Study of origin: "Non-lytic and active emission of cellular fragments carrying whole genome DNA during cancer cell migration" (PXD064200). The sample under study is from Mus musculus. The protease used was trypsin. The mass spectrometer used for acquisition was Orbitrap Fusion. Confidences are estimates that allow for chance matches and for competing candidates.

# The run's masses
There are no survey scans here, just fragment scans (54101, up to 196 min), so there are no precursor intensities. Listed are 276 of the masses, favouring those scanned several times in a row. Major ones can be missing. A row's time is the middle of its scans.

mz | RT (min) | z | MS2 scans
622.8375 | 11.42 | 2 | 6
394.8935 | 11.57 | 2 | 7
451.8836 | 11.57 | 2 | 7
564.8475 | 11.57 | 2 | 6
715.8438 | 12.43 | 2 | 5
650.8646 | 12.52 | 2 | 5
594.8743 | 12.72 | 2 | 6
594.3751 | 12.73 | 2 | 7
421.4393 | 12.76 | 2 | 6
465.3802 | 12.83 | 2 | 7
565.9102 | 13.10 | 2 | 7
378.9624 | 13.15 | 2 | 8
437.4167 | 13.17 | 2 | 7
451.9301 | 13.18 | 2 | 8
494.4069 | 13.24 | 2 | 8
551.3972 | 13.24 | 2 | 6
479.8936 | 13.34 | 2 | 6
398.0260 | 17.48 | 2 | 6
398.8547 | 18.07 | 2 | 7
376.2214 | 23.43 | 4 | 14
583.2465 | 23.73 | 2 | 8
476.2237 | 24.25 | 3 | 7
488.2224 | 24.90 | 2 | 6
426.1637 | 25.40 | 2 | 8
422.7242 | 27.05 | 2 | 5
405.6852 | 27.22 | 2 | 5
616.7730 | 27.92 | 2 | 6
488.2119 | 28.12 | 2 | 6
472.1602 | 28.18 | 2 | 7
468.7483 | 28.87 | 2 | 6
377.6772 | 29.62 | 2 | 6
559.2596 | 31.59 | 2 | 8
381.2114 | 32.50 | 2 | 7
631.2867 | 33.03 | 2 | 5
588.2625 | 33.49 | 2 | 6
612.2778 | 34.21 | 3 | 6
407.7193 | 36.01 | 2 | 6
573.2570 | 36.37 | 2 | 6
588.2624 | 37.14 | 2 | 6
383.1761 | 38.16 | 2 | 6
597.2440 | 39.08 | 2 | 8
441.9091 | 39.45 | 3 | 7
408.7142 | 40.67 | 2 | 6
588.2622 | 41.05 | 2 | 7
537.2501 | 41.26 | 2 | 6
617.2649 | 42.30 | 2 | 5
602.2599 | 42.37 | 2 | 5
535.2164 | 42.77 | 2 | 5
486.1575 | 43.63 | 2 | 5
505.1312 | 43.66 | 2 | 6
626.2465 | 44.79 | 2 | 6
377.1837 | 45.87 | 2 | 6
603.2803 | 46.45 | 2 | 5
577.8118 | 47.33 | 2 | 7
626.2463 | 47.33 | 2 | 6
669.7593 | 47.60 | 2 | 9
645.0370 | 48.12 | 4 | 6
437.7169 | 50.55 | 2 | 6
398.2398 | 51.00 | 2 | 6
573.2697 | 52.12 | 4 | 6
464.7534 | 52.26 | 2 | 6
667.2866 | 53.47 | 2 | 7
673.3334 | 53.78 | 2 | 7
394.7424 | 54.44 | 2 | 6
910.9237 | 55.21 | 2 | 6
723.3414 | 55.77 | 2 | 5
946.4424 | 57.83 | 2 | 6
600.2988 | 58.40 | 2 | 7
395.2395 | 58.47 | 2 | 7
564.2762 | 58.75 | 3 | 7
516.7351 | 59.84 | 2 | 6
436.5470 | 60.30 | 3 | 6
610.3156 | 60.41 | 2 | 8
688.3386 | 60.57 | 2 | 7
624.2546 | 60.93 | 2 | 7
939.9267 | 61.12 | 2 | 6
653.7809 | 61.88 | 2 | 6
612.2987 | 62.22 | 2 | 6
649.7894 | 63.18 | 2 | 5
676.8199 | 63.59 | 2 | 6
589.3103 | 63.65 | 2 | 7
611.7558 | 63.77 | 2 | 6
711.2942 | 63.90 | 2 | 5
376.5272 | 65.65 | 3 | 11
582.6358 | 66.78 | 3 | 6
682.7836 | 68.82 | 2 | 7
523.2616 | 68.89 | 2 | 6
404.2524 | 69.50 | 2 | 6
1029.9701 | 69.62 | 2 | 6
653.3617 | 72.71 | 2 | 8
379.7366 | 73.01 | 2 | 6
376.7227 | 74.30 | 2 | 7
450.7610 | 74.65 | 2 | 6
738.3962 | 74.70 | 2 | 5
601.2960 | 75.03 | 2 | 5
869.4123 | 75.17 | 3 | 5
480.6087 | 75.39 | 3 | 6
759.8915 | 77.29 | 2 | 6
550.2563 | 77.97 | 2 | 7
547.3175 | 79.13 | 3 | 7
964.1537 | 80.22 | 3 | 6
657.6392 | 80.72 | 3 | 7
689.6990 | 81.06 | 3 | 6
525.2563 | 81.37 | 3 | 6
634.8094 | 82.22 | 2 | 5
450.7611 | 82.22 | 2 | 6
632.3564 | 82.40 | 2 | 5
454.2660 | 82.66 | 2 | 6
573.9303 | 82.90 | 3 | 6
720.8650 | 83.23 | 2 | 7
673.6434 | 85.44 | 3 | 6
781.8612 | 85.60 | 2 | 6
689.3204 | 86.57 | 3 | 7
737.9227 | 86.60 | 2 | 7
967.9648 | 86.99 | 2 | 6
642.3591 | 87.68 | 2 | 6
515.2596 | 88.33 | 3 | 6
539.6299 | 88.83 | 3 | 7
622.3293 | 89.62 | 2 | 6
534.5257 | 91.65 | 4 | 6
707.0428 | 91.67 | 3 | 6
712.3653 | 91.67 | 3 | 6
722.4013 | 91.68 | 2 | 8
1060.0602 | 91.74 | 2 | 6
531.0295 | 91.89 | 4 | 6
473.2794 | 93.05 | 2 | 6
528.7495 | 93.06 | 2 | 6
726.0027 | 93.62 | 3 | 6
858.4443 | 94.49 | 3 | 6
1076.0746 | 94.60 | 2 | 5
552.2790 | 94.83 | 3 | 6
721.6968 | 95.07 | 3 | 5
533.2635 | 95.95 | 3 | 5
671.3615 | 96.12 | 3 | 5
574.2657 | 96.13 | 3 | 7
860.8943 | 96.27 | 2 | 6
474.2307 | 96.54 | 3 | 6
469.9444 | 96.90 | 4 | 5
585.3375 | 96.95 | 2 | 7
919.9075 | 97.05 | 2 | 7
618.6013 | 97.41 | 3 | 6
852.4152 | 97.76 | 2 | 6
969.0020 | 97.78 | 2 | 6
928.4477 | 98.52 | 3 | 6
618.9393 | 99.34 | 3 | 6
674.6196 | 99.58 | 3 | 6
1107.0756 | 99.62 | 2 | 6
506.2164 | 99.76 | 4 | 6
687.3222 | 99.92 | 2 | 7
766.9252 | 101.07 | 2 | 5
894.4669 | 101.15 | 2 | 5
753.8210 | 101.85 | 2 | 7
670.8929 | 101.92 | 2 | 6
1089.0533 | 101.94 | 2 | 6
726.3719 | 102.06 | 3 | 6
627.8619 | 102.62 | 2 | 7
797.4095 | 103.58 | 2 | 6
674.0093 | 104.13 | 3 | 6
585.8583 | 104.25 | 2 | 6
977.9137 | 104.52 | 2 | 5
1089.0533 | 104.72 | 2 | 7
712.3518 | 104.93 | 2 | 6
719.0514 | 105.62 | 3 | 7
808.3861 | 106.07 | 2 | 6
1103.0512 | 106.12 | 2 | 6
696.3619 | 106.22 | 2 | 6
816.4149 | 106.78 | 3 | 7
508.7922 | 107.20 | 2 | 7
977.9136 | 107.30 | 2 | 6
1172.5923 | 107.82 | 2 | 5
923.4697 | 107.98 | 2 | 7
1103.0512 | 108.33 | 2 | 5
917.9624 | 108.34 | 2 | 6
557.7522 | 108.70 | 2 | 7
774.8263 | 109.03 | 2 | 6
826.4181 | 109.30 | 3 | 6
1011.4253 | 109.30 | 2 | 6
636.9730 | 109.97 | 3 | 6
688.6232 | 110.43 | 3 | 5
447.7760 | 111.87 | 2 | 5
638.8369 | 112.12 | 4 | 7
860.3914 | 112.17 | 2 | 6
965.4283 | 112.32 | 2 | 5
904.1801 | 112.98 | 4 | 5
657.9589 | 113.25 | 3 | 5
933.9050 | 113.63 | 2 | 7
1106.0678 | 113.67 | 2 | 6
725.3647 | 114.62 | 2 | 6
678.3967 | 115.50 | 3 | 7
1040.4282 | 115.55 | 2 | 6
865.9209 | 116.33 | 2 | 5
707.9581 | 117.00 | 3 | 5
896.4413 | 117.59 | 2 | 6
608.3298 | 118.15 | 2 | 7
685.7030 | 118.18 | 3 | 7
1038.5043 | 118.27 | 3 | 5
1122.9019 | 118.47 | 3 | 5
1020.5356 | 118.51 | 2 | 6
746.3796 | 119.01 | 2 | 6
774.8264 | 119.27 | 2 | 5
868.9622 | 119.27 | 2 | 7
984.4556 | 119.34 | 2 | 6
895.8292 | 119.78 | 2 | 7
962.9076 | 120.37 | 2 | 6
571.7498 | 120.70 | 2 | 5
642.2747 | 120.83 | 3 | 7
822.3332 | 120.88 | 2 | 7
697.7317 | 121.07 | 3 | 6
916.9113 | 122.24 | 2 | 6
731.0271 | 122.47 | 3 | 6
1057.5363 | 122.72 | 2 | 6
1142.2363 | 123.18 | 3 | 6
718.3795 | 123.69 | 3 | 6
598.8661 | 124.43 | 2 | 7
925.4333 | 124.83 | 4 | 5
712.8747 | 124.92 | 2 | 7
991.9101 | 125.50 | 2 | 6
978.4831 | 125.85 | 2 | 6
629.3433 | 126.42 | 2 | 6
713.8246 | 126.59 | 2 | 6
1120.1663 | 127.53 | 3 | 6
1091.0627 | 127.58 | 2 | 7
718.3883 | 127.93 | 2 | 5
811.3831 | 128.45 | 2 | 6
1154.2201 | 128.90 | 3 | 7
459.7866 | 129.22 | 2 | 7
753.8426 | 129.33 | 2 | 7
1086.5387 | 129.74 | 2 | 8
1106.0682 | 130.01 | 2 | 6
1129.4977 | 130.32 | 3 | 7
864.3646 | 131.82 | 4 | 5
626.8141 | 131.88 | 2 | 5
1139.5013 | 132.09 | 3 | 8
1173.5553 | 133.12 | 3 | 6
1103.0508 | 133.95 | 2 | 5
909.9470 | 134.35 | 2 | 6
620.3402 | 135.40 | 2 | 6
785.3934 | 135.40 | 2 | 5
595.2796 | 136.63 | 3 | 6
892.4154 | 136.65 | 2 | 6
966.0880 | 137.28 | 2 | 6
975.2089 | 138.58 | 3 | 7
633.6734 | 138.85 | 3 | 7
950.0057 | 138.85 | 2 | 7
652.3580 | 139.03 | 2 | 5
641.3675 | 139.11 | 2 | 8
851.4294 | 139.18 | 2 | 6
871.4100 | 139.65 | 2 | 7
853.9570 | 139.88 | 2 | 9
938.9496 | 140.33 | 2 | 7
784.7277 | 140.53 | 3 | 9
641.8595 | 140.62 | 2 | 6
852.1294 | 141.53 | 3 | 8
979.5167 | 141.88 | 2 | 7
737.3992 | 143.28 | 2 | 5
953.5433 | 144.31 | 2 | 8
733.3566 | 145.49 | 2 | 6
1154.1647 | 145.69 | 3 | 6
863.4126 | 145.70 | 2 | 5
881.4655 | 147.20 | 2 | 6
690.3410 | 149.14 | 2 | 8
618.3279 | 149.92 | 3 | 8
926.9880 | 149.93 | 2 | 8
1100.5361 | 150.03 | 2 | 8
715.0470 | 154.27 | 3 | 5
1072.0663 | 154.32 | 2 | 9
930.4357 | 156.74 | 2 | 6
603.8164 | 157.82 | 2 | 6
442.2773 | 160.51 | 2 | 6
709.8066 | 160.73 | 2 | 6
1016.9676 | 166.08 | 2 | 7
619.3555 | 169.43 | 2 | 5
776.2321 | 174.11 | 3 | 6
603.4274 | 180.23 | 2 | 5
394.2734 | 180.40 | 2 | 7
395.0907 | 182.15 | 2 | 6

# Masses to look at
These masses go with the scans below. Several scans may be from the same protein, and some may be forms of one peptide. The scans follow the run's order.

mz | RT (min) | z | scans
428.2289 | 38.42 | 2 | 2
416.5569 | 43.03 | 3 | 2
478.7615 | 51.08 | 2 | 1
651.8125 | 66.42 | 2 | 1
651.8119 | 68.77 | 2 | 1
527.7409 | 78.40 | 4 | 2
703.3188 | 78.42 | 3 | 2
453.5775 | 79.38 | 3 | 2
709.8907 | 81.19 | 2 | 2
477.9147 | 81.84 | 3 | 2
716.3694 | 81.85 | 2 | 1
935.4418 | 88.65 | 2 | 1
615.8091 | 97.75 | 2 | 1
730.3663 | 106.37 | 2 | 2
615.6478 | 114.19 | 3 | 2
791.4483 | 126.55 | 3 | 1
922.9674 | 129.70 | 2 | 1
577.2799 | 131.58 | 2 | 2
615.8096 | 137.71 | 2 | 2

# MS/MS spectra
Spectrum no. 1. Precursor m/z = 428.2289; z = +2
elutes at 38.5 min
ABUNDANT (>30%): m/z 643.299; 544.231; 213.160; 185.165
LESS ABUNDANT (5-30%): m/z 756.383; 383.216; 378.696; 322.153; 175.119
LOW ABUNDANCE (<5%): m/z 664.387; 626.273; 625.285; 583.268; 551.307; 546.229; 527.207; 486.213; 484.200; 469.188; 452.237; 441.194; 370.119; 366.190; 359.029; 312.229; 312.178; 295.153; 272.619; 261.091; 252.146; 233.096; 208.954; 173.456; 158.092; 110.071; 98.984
Call: VLVC(cm)AHR (secure)
Peak annotations: 110.071: immonium H | 158.092: y1-NH3 | 175.119: y1 | 185.165: a2 | 213.160: b2 | 233.096: VC(cm)-CO internal | 261.091: VC(cm) internal | 272.619: y4++ | 295.153: y2-NH3 | 312.178: y2 | 312.229: b3 | 322.153: y5++ | 366.190: y3-NH3 | 370.119: C(cm)AH internal | 378.696: y6++ | 383.216: y3 | 469.188: VC(cm)AH internal | 527.207: y4-NH3 | 544.231: y4 | 626.273: y5-NH3 | 643.299: y5 | 756.383: y6

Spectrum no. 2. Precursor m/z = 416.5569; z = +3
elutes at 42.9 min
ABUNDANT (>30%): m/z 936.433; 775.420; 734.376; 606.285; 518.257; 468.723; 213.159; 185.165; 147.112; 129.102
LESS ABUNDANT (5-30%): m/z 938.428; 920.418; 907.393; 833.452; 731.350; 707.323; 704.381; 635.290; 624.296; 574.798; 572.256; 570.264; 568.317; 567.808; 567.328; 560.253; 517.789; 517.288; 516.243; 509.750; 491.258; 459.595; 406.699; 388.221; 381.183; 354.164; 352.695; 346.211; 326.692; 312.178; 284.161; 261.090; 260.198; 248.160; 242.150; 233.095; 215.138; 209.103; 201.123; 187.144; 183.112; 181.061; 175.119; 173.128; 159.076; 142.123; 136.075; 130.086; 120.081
Relative to scan 1, this peptide measures about 392.21 Da heavier. Recurring here: scan 1's b2. Moved by the same mass, divided by the ion's charge: that scan's y1 to 567.328 (y4 here), y2 to 704.381 (y5 here), y3 to 775.420 (y6 here), y4 to 936.433 (y7 here), y4++ to 468.723 (y7++ here).
Call: VLVC(cm)AHRYTK (secure)
Peak annotations: 129.102: y1-H2O | 130.086: y1-NH3 | 136.075: immonium Y | 147.112: y1 | 185.165: a2 | 209.103: AH internal | 213.159: b2 | 233.095: VC(cm)-CO internal | 248.160: y2 | 261.090: VC(cm) internal | 352.695: y5++ | 468.723: y7++ | 518.257: y8++ | 567.328: y4 | 574.798: y9++ | 704.381: y5 | 775.420: y6 | 936.433: y7

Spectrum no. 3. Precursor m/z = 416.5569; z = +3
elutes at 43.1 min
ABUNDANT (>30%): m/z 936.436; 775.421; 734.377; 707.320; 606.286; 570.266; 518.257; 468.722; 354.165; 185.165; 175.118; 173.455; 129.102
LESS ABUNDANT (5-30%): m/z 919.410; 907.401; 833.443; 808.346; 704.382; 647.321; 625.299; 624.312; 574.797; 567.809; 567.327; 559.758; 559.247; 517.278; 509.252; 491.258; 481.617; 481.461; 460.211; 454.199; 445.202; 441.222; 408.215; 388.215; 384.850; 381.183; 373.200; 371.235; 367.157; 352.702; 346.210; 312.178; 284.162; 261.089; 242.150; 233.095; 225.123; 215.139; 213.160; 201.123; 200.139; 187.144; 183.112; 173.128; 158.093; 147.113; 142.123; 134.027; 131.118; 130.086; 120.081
Same precursor as scan 2 and at about the same time. Shared peaks include scan 2's y1, y4, y5, y6, y7, y7++, y8++ and y9++.
Call: VLVC(cm)AHRYTK (secure)
Peak annotations: 129.102: y1-H2O | 130.086: y1-NH3 | 147.113: y1 | 185.165: a2 | 213.160: b2 | 284.162: y4++ | 388.215: y6++ | 460.211: y7-NH3++ | 468.722: y7++ | 509.252: y8-H2O++ | 518.257: y8++ | 567.327: y4 | 574.797: y9++ | 704.382: y5 | 775.421: y6 | 919.410: y7-NH3 | 936.436: y7

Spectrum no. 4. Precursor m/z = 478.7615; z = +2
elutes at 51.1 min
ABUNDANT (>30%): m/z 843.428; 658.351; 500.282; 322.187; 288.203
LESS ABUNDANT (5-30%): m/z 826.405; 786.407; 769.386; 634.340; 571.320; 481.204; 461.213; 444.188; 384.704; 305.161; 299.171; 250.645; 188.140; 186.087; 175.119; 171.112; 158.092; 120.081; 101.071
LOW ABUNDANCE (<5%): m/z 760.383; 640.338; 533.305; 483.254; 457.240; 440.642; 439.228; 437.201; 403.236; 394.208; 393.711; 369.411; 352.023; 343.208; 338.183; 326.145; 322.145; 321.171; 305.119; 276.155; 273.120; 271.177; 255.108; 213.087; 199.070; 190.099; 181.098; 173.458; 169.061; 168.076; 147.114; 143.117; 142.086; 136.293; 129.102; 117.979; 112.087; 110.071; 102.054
Call: IGQSAPDIR (secure)
Peak annotations: 101.071: immonium Q | 112.087: immonium R-NH3 | 143.117: a2 | 158.092: y1-NH3 | 171.112: b2 | 175.119: y1 | 186.087: GQ internal | 213.087: PD internal | 250.645: y4++ | 255.108: GQS-H2O internal | 271.177: a3 | 273.120: GQS internal | 288.203: y2 | 299.171: b3 | 321.171: y6-NH3++ | 384.704: y7-H2O++ | 393.711: y7++ | 439.228: b5-H2O | 457.240: b5 | 483.254: y4-NH3 | 500.282: y4 | 571.320: y5 | 640.338: y6-H2O | 658.351: y6 | 769.386: y7-NH3 | 786.407: y7 | 826.405: y8-NH3 | 843.428: y8

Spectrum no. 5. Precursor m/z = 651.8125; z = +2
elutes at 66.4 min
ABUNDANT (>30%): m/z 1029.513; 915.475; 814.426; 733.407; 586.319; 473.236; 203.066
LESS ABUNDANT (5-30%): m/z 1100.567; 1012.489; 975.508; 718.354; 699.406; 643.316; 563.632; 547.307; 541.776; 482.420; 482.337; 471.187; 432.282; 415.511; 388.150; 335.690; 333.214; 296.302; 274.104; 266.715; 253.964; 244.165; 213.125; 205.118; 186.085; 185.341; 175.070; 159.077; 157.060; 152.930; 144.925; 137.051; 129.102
Call: SDANTDLIGGS(fo)PK (probable)
Peak annotations: 129.102: y1-H2O | 175.070: a2 | 186.085: AN internal | 203.066: b2 | 244.165: y2 | 274.104: b3 | 388.150: b4 | 471.187: b5-H2O | 473.236: y5 | 541.776: y11-H2O++ | 586.319: y6 | 699.406: y7 | 814.426: y8 | 915.475: y9 | 1012.489: y10-NH3 | 1029.513: y10 | 1100.567: y11

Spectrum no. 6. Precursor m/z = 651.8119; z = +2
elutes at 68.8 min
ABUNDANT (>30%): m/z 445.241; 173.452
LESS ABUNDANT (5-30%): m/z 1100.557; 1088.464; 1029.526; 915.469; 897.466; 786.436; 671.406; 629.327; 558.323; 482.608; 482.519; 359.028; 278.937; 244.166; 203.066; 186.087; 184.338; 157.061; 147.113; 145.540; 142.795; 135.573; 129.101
The same precursor as scan 5, but 2 min later. A modification may sit on another residue here, which would move the fragments between the two sites. Recurring here: scan 5's b2, y2, y10 and y11.
Call: SDANT(fo)DLIGGSPK (probable)
Peak annotations: 129.101: y1-H2O | 147.113: y1 | 186.087: AN internal | 203.066: b2 | 244.166: y2 | 445.241: y5 | 558.323: y6 | 671.406: y7 | 786.436: y8 | 897.466: y9-H2O | 1029.526: y10 | 1100.557: y11

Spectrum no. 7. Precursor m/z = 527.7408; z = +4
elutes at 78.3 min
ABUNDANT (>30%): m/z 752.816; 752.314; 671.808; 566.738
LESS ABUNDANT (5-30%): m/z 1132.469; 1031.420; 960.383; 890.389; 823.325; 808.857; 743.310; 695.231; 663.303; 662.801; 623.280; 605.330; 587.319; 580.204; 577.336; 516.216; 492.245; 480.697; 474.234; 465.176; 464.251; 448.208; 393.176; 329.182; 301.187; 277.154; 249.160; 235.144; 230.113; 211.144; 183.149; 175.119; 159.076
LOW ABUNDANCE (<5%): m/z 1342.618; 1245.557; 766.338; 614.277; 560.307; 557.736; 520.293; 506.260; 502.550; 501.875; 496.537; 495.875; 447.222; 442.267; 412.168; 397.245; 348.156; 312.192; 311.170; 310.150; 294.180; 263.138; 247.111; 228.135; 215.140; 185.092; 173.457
Call: TGAVYLC(cm)PLTAHKDDC(cm)ER (secure)
Peak annotations: 159.076: b2 | 175.119: y1 | 183.149: PL-CO internal | 211.144: PL internal | 215.140: LT internal | 228.135: GAV internal | 230.113: b3 | 235.144: VY-CO internal | 249.160: YL-CO internal | 263.138: VY internal | 277.154: YL internal | 294.180: PLT-H2O internal | 301.187: a4 | 310.150: TAH internal | 311.170: b4-H2O | 312.192: PLT internal | 329.182: b4 | 412.168: y6++ | 448.208: y11+++ | 464.251: a5 | 465.176: y3 | 474.234: b5-H2O | 480.697: y7++ | 492.245: b5 | 501.875: y12+++ | 516.216: y8++ | 557.736: y9-H2O++ | 566.738: y9++ | 577.336: a6 | 580.204: y4 | 587.319: b6-H2O | 605.330: b6 | 614.277: y10-H2O++ | 623.280: y10++ | 662.801: y11-H2O++ | 663.303: y11-H2O++ 13C | 671.808: y11++ | 695.231: y5 | 743.310: y12-H2O++ | 752.314: y12++ | 752.816: y12++ 13C | 766.338: b7 | 808.857: y13++ | 823.325: y6 | 890.389: y14++ | 960.383: y7 | 1031.420: y8 | 1132.469: y9 | 1245.557: y10 | 1342.618: y11

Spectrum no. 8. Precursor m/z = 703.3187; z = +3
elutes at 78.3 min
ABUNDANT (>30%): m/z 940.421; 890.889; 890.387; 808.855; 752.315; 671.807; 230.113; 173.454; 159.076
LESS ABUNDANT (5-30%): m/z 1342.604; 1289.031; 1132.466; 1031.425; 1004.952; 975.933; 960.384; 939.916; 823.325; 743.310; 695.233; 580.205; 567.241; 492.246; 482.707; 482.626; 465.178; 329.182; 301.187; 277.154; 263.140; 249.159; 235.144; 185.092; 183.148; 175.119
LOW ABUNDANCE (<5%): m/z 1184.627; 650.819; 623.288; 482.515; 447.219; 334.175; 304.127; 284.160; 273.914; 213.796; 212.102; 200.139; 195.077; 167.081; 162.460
Same neutral mass as scan 7, at another charge and at about the same time. The peaks in common include that scan's y8, y9, y10++, y11, y11++, y12++, y13++ and y14++.
Call: TGAVYLC(cm)PLTAHKDDC(cm)ER (secure)
Peak annotations: 159.076: b2 | 175.119: y1 | 212.102: b3-H2O | 230.113: b3 | 235.144: VY-CO internal | 249.159: YL-CO internal | 263.140: VY internal | 277.154: YL internal | 301.187: a4 | 329.182: b4 | 334.175: AVY internal | 465.178: y3 | 492.246: b5 | 580.205: y4 | 623.288: y10++ | 671.807: y11++ | 695.233: y5 | 743.310: y12-H2O++ | 752.315: y12++ | 808.855: y13++ | 823.325: y6 | 890.387: y14++ | 890.889: y14++ 13C | 939.916: y15++ | 940.421: y15++ 13C | 960.384: y7 | 1031.425: y8 | 1132.466: y9 | 1342.604: y11

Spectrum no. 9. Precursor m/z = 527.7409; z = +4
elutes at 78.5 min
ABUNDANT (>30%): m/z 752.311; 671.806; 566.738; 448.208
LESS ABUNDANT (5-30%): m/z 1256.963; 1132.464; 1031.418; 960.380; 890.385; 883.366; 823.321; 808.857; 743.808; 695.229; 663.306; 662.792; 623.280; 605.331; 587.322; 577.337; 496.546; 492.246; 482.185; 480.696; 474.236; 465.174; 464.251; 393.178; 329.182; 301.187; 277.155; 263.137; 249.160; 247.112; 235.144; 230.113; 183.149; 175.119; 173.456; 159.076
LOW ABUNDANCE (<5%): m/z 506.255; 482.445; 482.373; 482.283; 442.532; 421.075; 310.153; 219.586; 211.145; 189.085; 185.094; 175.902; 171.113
The same neutral mass as scan 8, at another charge and at about the same time. The peaks in common include scan 8's y7, y8, y9, y10++, y11++, y12++, y13++ and y14++.
Call: TGAVYLC(cm)PLTAHKDDC(cm)ER (secure)
Peak annotations: 159.076: b2 | 171.113: AV internal | 175.119: y1 | 183.149: PL-CO internal | 211.145: PL internal | 230.113: b3 | 235.144: VY-CO internal | 249.160: YL-CO internal | 263.137: VY internal | 277.155: YL internal | 301.187: a4 | 310.153: TAH internal | 329.182: b4 | 448.208: y11+++ | 464.251: a5 | 465.174: y3 | 474.236: b5-H2O | 480.696: y7++ | 492.246: b5 | 566.738: y9++ | 577.337: a6 | 587.322: b6-H2O | 605.331: b6 | 623.280: y10++ | 662.792: y11-H2O++ | 671.806: y11++ | 695.229: y5 | 743.808: y12-NH3++ | 752.311: y12++ | 808.857: y13++ | 823.321: y6 | 890.385: y14++ | 960.380: y7 | 1031.418: y8 | 1132.464: y9

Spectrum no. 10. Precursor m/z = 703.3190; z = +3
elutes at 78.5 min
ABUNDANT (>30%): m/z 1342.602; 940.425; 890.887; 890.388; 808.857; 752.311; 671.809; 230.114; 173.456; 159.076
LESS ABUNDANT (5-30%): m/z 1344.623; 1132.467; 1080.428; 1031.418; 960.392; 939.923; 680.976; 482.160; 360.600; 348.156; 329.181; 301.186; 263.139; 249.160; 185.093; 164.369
Same neutral mass as scan 9, at another charge and at about the same time. Recurring here: scan 9's b4, y7, y8, y9, y11++, y12++, y13++ and y14++.
Call: TGAVYLC(cm)PLTAHKDDC(cm)ER (secure)
Peak annotations: 159.076: b2 | 230.114: b3 | 263.139: VY internal | 301.186: a4 | 329.181: b4 | 671.809: y11++ | 752.311: y12++ | 808.857: y13++ | 890.388: y14++ | 890.887: y14++ 13C | 939.923: y15++ | 940.425: y15++ 13C | 960.392: y7 | 1031.418: y8 | 1132.467: y9 | 1342.602: y11

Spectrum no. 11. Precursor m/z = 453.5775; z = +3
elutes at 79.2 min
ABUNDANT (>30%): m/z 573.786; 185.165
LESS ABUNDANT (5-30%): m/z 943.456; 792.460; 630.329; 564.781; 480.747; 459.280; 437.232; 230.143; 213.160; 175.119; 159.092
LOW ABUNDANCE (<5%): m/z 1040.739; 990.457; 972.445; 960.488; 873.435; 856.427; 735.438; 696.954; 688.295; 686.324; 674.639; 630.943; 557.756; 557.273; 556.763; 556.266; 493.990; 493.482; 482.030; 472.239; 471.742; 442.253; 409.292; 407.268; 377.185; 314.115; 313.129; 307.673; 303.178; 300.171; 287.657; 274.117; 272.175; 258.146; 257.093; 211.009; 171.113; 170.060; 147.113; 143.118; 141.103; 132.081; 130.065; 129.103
Call: VLWSGLEDQRR (secure)
Peak annotations: 143.118: GL-CO internal | 159.092: immonium W | 171.113: GL internal | 175.119: y1 | 185.165: a2 | 213.160: b2 | 230.143: y3++ | 258.146: SGL internal | 272.175: LW-CO internal | 274.117: WS internal | 287.657: y4++ | 300.171: LW internal | 437.232: y7++ | 442.253: y3-NH3 | 459.280: y3 | 471.742: y8-H2O++ | 472.239: y8-H2O++ 13C | 480.747: y8++ | 564.781: y9-H2O++ | 573.786: y9++ | 630.329: y10++ | 686.324: y5-NH3 | 856.427: y7-NH3 | 943.456: y8-NH3 | 960.488: y8

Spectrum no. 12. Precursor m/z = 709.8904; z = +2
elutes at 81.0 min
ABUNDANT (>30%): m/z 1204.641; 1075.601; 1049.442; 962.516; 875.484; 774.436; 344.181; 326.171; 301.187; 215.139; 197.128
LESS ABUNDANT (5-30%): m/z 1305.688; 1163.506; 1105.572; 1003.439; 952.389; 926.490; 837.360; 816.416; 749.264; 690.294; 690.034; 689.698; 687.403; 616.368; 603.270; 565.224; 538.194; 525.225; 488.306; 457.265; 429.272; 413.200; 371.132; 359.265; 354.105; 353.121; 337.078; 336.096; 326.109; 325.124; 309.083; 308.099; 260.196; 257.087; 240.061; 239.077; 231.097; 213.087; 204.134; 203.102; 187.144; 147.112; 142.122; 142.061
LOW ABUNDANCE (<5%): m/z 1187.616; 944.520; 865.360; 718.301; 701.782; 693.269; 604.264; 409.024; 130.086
Call: ITESSIVENLK(cm)K (outside chance) or LTELKRQC(cm)LEK (outside chance)
Different peptides fit this precursor.
Peak annotations, taking the likeliest candidate: 130.086: y1-NH3 | 147.112: y1 | 187.144: a2 | 197.128: b2-H2O | 215.139: b2 | 326.171: b3-H2O | 344.181: b3 | 413.200: b4-H2O | 429.272: y3-NH3 | 1075.601: y9 | 1187.616: y10-NH3 | 1204.641: y10 | 1305.688: y11

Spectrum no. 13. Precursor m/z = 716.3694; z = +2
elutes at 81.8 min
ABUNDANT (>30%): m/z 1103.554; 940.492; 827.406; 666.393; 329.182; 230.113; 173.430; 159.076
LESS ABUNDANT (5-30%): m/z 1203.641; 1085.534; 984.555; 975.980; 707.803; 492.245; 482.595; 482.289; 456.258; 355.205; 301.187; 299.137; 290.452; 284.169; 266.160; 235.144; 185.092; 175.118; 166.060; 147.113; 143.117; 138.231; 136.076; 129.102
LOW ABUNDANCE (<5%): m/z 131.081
Against scan 7, the neutral mass is about 676.21 Da lighter. The peaks in common include scan 7's b2, b3, b4 and b5. Moved by the same mass: that scan's y6 to 147.113 (y1 here), y7 to 284.169 (y2 here), y8 to 355.205 (y3 here), y9 to 456.258 (y4 here), y11 to 666.393 (y6 here).
Call: TGAVYLC(cm)PLTAHK (secure)
Peak annotations: 129.102: y1-H2O | 131.081: a2 | 136.076: immonium Y | 147.113: y1 | 159.076: b2 | 230.113: b3 | 266.160: y2-H2O | 284.169: y2 | 301.187: a4 | 329.182: b4 | 355.205: y3 | 456.258: y4 | 492.245: b5 | 666.393: y6 | 827.406: y7 | 940.492: y8 | 1085.534: y9-H2O | 1103.554: y9

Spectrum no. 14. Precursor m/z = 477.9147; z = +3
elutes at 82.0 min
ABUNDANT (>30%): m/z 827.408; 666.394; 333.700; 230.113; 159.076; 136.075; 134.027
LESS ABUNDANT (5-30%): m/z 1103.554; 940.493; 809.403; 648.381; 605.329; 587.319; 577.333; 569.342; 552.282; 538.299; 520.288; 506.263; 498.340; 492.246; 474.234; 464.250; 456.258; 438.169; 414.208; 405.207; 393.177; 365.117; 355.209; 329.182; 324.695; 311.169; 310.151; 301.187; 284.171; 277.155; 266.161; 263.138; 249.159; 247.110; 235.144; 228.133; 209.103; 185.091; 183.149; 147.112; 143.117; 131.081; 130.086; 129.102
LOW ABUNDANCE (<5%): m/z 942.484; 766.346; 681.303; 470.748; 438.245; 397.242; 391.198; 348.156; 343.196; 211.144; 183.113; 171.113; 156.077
The same neutral mass as scan 13, in a different charge state and at about the same time. Shared peaks include that scan's y1, y2, y3, y4, y6, y7, y8 and y9.
Call: TGAVYLC(cm)PLTAHK (secure)
Peak annotations: 129.102: y1-H2O | 130.086: y1-NH3 | 131.081: a2 | 136.075: immonium Y | 143.117: AV-CO internal | 147.112: y1 | 159.076: b2 | 171.113: AV internal | 183.149: PL-CO internal | 209.103: AH internal | 211.144: PL internal | 228.133: GAV internal | 230.113: b3 | 235.144: VY-CO internal | 249.159: YL-CO internal | 263.138: VY internal | 266.161: y2-H2O | 277.155: YL internal | 284.171: y2 | 301.187: a4 | 310.151: TAH internal | 311.169: b4-H2O | 324.695: y6-H2O++ | 329.182: b4 | 333.700: y6++ | 355.209: y3 | 391.198: GAVY internal | 405.207: y7-H2O++ | 414.208: y7++ | 438.169: YLC(cm) internal | 438.245: y4-H2O | 456.258: y4 | 464.250: a5 | 470.748: y8++ | 474.234: b5-H2O | 492.246: b5 | 520.288: PLTAH internal | 552.282: y9++ | 569.342: y5 | 577.333: a6 | 587.319: b6-H2O | 605.329: b6 | 648.381: y6-H2O | 666.394: y6 | 766.346: b7 | 809.403: y7-H2O | 827.408: y7 | 940.493: y8 | 1103.554: y9

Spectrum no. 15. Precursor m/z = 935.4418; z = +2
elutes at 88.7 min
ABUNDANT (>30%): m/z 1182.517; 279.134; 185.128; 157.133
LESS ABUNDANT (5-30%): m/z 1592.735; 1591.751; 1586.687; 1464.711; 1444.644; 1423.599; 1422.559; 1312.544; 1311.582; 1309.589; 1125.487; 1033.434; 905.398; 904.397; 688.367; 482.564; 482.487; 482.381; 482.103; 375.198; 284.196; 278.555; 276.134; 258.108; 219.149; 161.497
Call: AIVFQEGPGSHPDQQPY (probable)
Peak annotations: 157.133: a2 | 185.128: b2 | 258.108: QE internal | 276.134: FQ internal | 279.134: y2 | 284.196: b3 | 688.367: b6 | 1125.487: y10 | 1182.517: y11 | 1586.687: y14 | 1591.751: b15

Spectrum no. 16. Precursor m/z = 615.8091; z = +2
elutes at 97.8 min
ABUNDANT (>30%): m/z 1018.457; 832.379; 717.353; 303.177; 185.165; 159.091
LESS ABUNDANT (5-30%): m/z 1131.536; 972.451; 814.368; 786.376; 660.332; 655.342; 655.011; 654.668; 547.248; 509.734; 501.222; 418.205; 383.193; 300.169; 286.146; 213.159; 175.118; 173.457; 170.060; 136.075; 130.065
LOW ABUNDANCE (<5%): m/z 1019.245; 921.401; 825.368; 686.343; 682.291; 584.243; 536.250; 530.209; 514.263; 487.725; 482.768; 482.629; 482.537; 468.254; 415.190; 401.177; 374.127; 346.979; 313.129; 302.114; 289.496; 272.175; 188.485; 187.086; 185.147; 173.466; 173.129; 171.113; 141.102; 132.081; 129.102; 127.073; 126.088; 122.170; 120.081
Relative to scan 11, the neutral mass is about 128.11 Da lighter. Shared peaks include scan 11's b2 and y1. Moved by the same mass, divided by the ion's charge: that scan's y8 to 832.379 (y7 here), y9++ to 509.734 (y8++ here).
Call: VLWS(fo)GLEDQR (probable)
Peak annotations: 159.091: immonium W | 171.113: GL internal | 175.118: y1 | 185.165: a2 | 213.159: b2 | 272.175: LW-CO internal | 300.169: LW internal | 302.114: WS(fo) internal | 303.177: y2 | 401.177: y3-NH3 | 418.205: y3 | 501.222: y8-NH3++ | 509.734: y8++ | 514.263: b4 | 547.248: y4 | 660.332: y5 | 717.353: y6 | 814.368: y7-H2O | 832.379: y7 | 1018.457: y8 | 1131.536: y9

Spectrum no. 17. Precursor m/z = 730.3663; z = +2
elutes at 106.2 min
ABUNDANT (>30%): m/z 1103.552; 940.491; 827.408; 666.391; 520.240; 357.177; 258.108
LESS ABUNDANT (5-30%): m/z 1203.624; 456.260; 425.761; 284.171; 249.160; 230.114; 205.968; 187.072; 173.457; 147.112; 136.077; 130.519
Against scan 13, the neutral mass is about 27.99 Da heavier. Recurring here: that scan's y1, y2, y4, y6, y7, y8 and y9. Shifted by that mass: scan 13's b2 to 187.072, b3 to 258.108, b4 to 357.177, b5 to 520.240.
Call: (fo)-TGAVYLC(cm)PLTAHK (probable)
Peak annotations: 136.077: immonium Y | 147.112: y1 | 187.072: b2 | 230.114: a3 | 258.108: b3 | 284.171: y2 | 357.177: b4 | 456.260: y4 | 520.240: b5 | 666.391: y6 | 827.408: y7 | 940.491: y8 | 1103.552: y9

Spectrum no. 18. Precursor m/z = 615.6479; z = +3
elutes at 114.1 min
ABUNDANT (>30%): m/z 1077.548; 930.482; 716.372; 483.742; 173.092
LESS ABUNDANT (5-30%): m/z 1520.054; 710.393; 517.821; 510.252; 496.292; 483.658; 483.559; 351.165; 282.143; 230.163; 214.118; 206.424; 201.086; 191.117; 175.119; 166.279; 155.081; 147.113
Call: EAVNPGSLFGYS(fo)VALHR (uncertain)
Peak annotations: 155.081: PG internal | 173.092: a2 | 175.119: y1 | 201.086: b2 | 214.118: VN internal | 282.143: b3-H2O | 710.393: y6 | 716.372: y13++ | 930.482: y8 | 1077.548: y9

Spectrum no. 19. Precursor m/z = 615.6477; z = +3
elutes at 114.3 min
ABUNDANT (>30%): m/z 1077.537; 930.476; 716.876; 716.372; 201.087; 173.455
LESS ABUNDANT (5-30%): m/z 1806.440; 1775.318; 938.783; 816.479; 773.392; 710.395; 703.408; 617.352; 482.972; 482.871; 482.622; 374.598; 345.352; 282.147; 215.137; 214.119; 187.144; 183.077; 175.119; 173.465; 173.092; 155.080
Call: EAVNPGSLFGYS(fo)VALHR (outside chance)
Peak annotations: 155.080: PG internal | 173.092: a2 | 175.119: y1 | 183.077: b2-H2O | 201.087: b2 | 214.119: VN internal | 282.147: b3-H2O | 710.395: y6 | 716.372: y13++ | 716.876: y13++ 13C | 773.392: y14++ | 930.476: y8 | 1077.537: y9

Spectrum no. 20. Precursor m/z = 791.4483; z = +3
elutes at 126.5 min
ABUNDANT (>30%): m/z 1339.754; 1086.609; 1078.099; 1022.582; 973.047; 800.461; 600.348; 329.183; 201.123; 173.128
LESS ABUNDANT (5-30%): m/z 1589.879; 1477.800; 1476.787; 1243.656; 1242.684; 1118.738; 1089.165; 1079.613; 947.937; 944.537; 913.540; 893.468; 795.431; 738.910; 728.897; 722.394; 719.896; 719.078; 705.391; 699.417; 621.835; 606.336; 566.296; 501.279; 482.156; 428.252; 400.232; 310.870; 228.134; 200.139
Call: TVQVGNAILHPTDIITVVTGAPR (secure)
Peak annotations: 173.128: a2 | 200.139: VQ-CO internal | 201.123: b2 | 228.134: VQ internal | 329.183: b3 | 400.232: y4 | 428.252: b4 | 501.279: y5 | 600.348: y6 | 699.417: y7 | 738.910: y14++ | 800.461: y8 | 913.540: y9 | 944.537: y18++ | 973.047: y19++ | 1022.582: y20++ | 1078.099: y21-NH3++ | 1086.609: y21++ | 1339.754: y13 | 1589.879: y15

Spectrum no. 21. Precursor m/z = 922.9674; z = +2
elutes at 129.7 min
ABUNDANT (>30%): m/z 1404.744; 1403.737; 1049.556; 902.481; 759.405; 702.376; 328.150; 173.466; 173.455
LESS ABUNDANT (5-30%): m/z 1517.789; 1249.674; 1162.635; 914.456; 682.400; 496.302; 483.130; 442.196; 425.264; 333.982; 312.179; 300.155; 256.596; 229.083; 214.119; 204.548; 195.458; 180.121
Call: (fo)-EAVNPGSLFGYSVALHR (probable)
Peak annotations: 214.119: VN internal | 229.083: b2 | 300.155: a3 | 312.179: y2 | 328.150: b3 | 425.264: y3 | 442.196: b4 | 496.302: y4 | 682.400: y6 | 702.376: y13++ | 759.405: y14++ | 902.481: y8 | 914.456: parent-NH3++ | 1049.556: y9 | 1162.635: y10 | 1249.674: y11 | 1403.737: y13 | 1404.744: y13 13C | 1517.789: y14

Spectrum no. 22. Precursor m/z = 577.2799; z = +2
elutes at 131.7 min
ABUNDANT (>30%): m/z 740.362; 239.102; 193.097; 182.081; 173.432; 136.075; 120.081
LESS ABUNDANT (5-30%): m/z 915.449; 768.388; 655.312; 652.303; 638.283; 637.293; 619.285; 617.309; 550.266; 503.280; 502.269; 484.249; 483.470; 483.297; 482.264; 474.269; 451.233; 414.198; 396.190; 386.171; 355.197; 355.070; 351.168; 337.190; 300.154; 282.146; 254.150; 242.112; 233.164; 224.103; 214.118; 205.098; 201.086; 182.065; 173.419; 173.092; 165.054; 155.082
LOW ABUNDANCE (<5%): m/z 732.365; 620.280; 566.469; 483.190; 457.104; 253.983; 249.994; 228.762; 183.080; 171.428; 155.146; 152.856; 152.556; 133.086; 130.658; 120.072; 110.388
Call: EAVNPGSLFGY (secure)
Peak annotations: 120.081: immonium F | 136.075: immonium Y | 155.082: PG internal | 173.092: a2 | 182.081: y1 | 183.080: b2-H2O | 201.086: b2 | 205.098: FG internal | 214.118: VN internal | 224.103: PGS-H2O internal | 239.102: y2 | 242.112: PGS internal | 282.146: b3-H2O | 300.154: b3 | 355.197: PGSL internal | 386.171: y3 | 396.190: b4-H2O | 414.198: b4 | 502.269: PGSLF internal | 550.266: b6-H2O | 637.293: b7-H2O | 638.283: b7-NH3 | 655.312: b7 | 740.362: y7 | 768.388: b8 | 915.449: b9

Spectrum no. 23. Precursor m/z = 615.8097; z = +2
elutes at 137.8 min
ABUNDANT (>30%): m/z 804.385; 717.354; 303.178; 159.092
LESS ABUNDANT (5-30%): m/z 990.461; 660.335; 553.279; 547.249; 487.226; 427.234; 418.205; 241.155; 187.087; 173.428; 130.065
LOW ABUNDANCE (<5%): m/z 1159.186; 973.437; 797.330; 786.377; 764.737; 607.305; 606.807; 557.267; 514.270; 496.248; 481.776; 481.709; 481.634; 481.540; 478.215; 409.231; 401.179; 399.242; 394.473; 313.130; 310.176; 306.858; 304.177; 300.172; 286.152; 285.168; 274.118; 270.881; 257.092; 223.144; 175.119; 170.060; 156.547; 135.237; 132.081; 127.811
The same precursor as scan 16, but 40 min later. A modification may sit on another residue here, which would move the fragments between the two sites. Shared peaks include that scan's b4, y1, y2, y3, y4, y5 and y6.
Call: (fo)-VLWSGLEDQR (probable)
Peak annotations: 159.092: immonium W | 175.119: y1 | 223.144: b2-H2O | 241.155: b2 | 274.118: WS internal | 285.168: y2-H2O | 286.152: y2-NH3 | 300.172: LW internal | 303.178: y2 | 399.242: a3 | 401.179: y3-NH3 | 418.205: y3 | 427.234: b3 | 487.226: y8-NH3++ | 514.270: b4 | 547.249: y4 | 553.279: b5-H2O | 606.807: parent-H2O++ | 607.305: parent-H2O++ 13C | 660.335: y5 | 717.354: y6 | 786.377: y7-H2O | 804.385: y7 | 973.437: y8-NH3 | 990.461: y8

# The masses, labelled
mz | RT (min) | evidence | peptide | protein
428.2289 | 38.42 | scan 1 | VLVC(cm)AHR | Itga3
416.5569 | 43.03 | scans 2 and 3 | VLVC(cm)AHRYTK | Itga3
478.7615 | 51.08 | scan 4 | IGQSAPDIR | LOC72520 protein (Q811J2)
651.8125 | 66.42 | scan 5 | SDANTDLIGGS(fo)PK | Slc16a1
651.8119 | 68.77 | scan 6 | SDANT(fo)DLIGGSPK | Slc16a1
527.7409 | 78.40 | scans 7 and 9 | TGAVYLC(cm)PLTAHKDDC(cm)ER | Itga3
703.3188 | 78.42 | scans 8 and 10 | TGAVYLC(cm)PLTAHKDDC(cm)ER | Itga3
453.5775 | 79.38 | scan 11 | VLWSGLEDQRR | Itga3
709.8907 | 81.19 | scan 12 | ITESSIVENLK(cm)K (only a guess) | Myo1e, if the peptide is right
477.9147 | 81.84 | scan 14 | TGAVYLC(cm)PLTAHK | Itga3
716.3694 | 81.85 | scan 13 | TGAVYLC(cm)PLTAHK | Itga3
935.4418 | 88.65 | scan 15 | AIVFQEGPGSHPDQQPY | LOC72520 protein (Q811J2)
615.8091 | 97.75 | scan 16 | VLWS(fo)GLEDQR | Itga3
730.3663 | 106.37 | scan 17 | (fo)-TGAVYLC(cm)PLTAHK | Itga3
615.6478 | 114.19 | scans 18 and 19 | EAVNPGSLFGYS(fo)VALHR (only a guess) | Itga3, if the peptide is right
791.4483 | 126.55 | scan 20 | TVQVGNAILHPTDIITVVTGAPR | Itga3
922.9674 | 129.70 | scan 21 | (fo)-EAVNPGSLFGYSVALHR | Itga3
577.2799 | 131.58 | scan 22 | EAVNPGSLFGY | Itga3
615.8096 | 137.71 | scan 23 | (fo)-VLWSGLEDQR | Itga3

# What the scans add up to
- Scans 1, 2, 3, 7, 8, 9, 10, 11, 13, 14, 16, 17, 20, 21, 22 and 23: 9 peptides of Integrin alpha-3 (Itga3, Q62470). These scans cover residues 44-60, 88-105, 137-157 and 253-275 of its 1053 residues. Scans 18 and 19 may belong here too.
- Scans 4 and 15: 2 peptides of LOC72520 protein (LOC72520, Q811J2). These scans cover residues 115-131 and 446-454 of its 496 residues.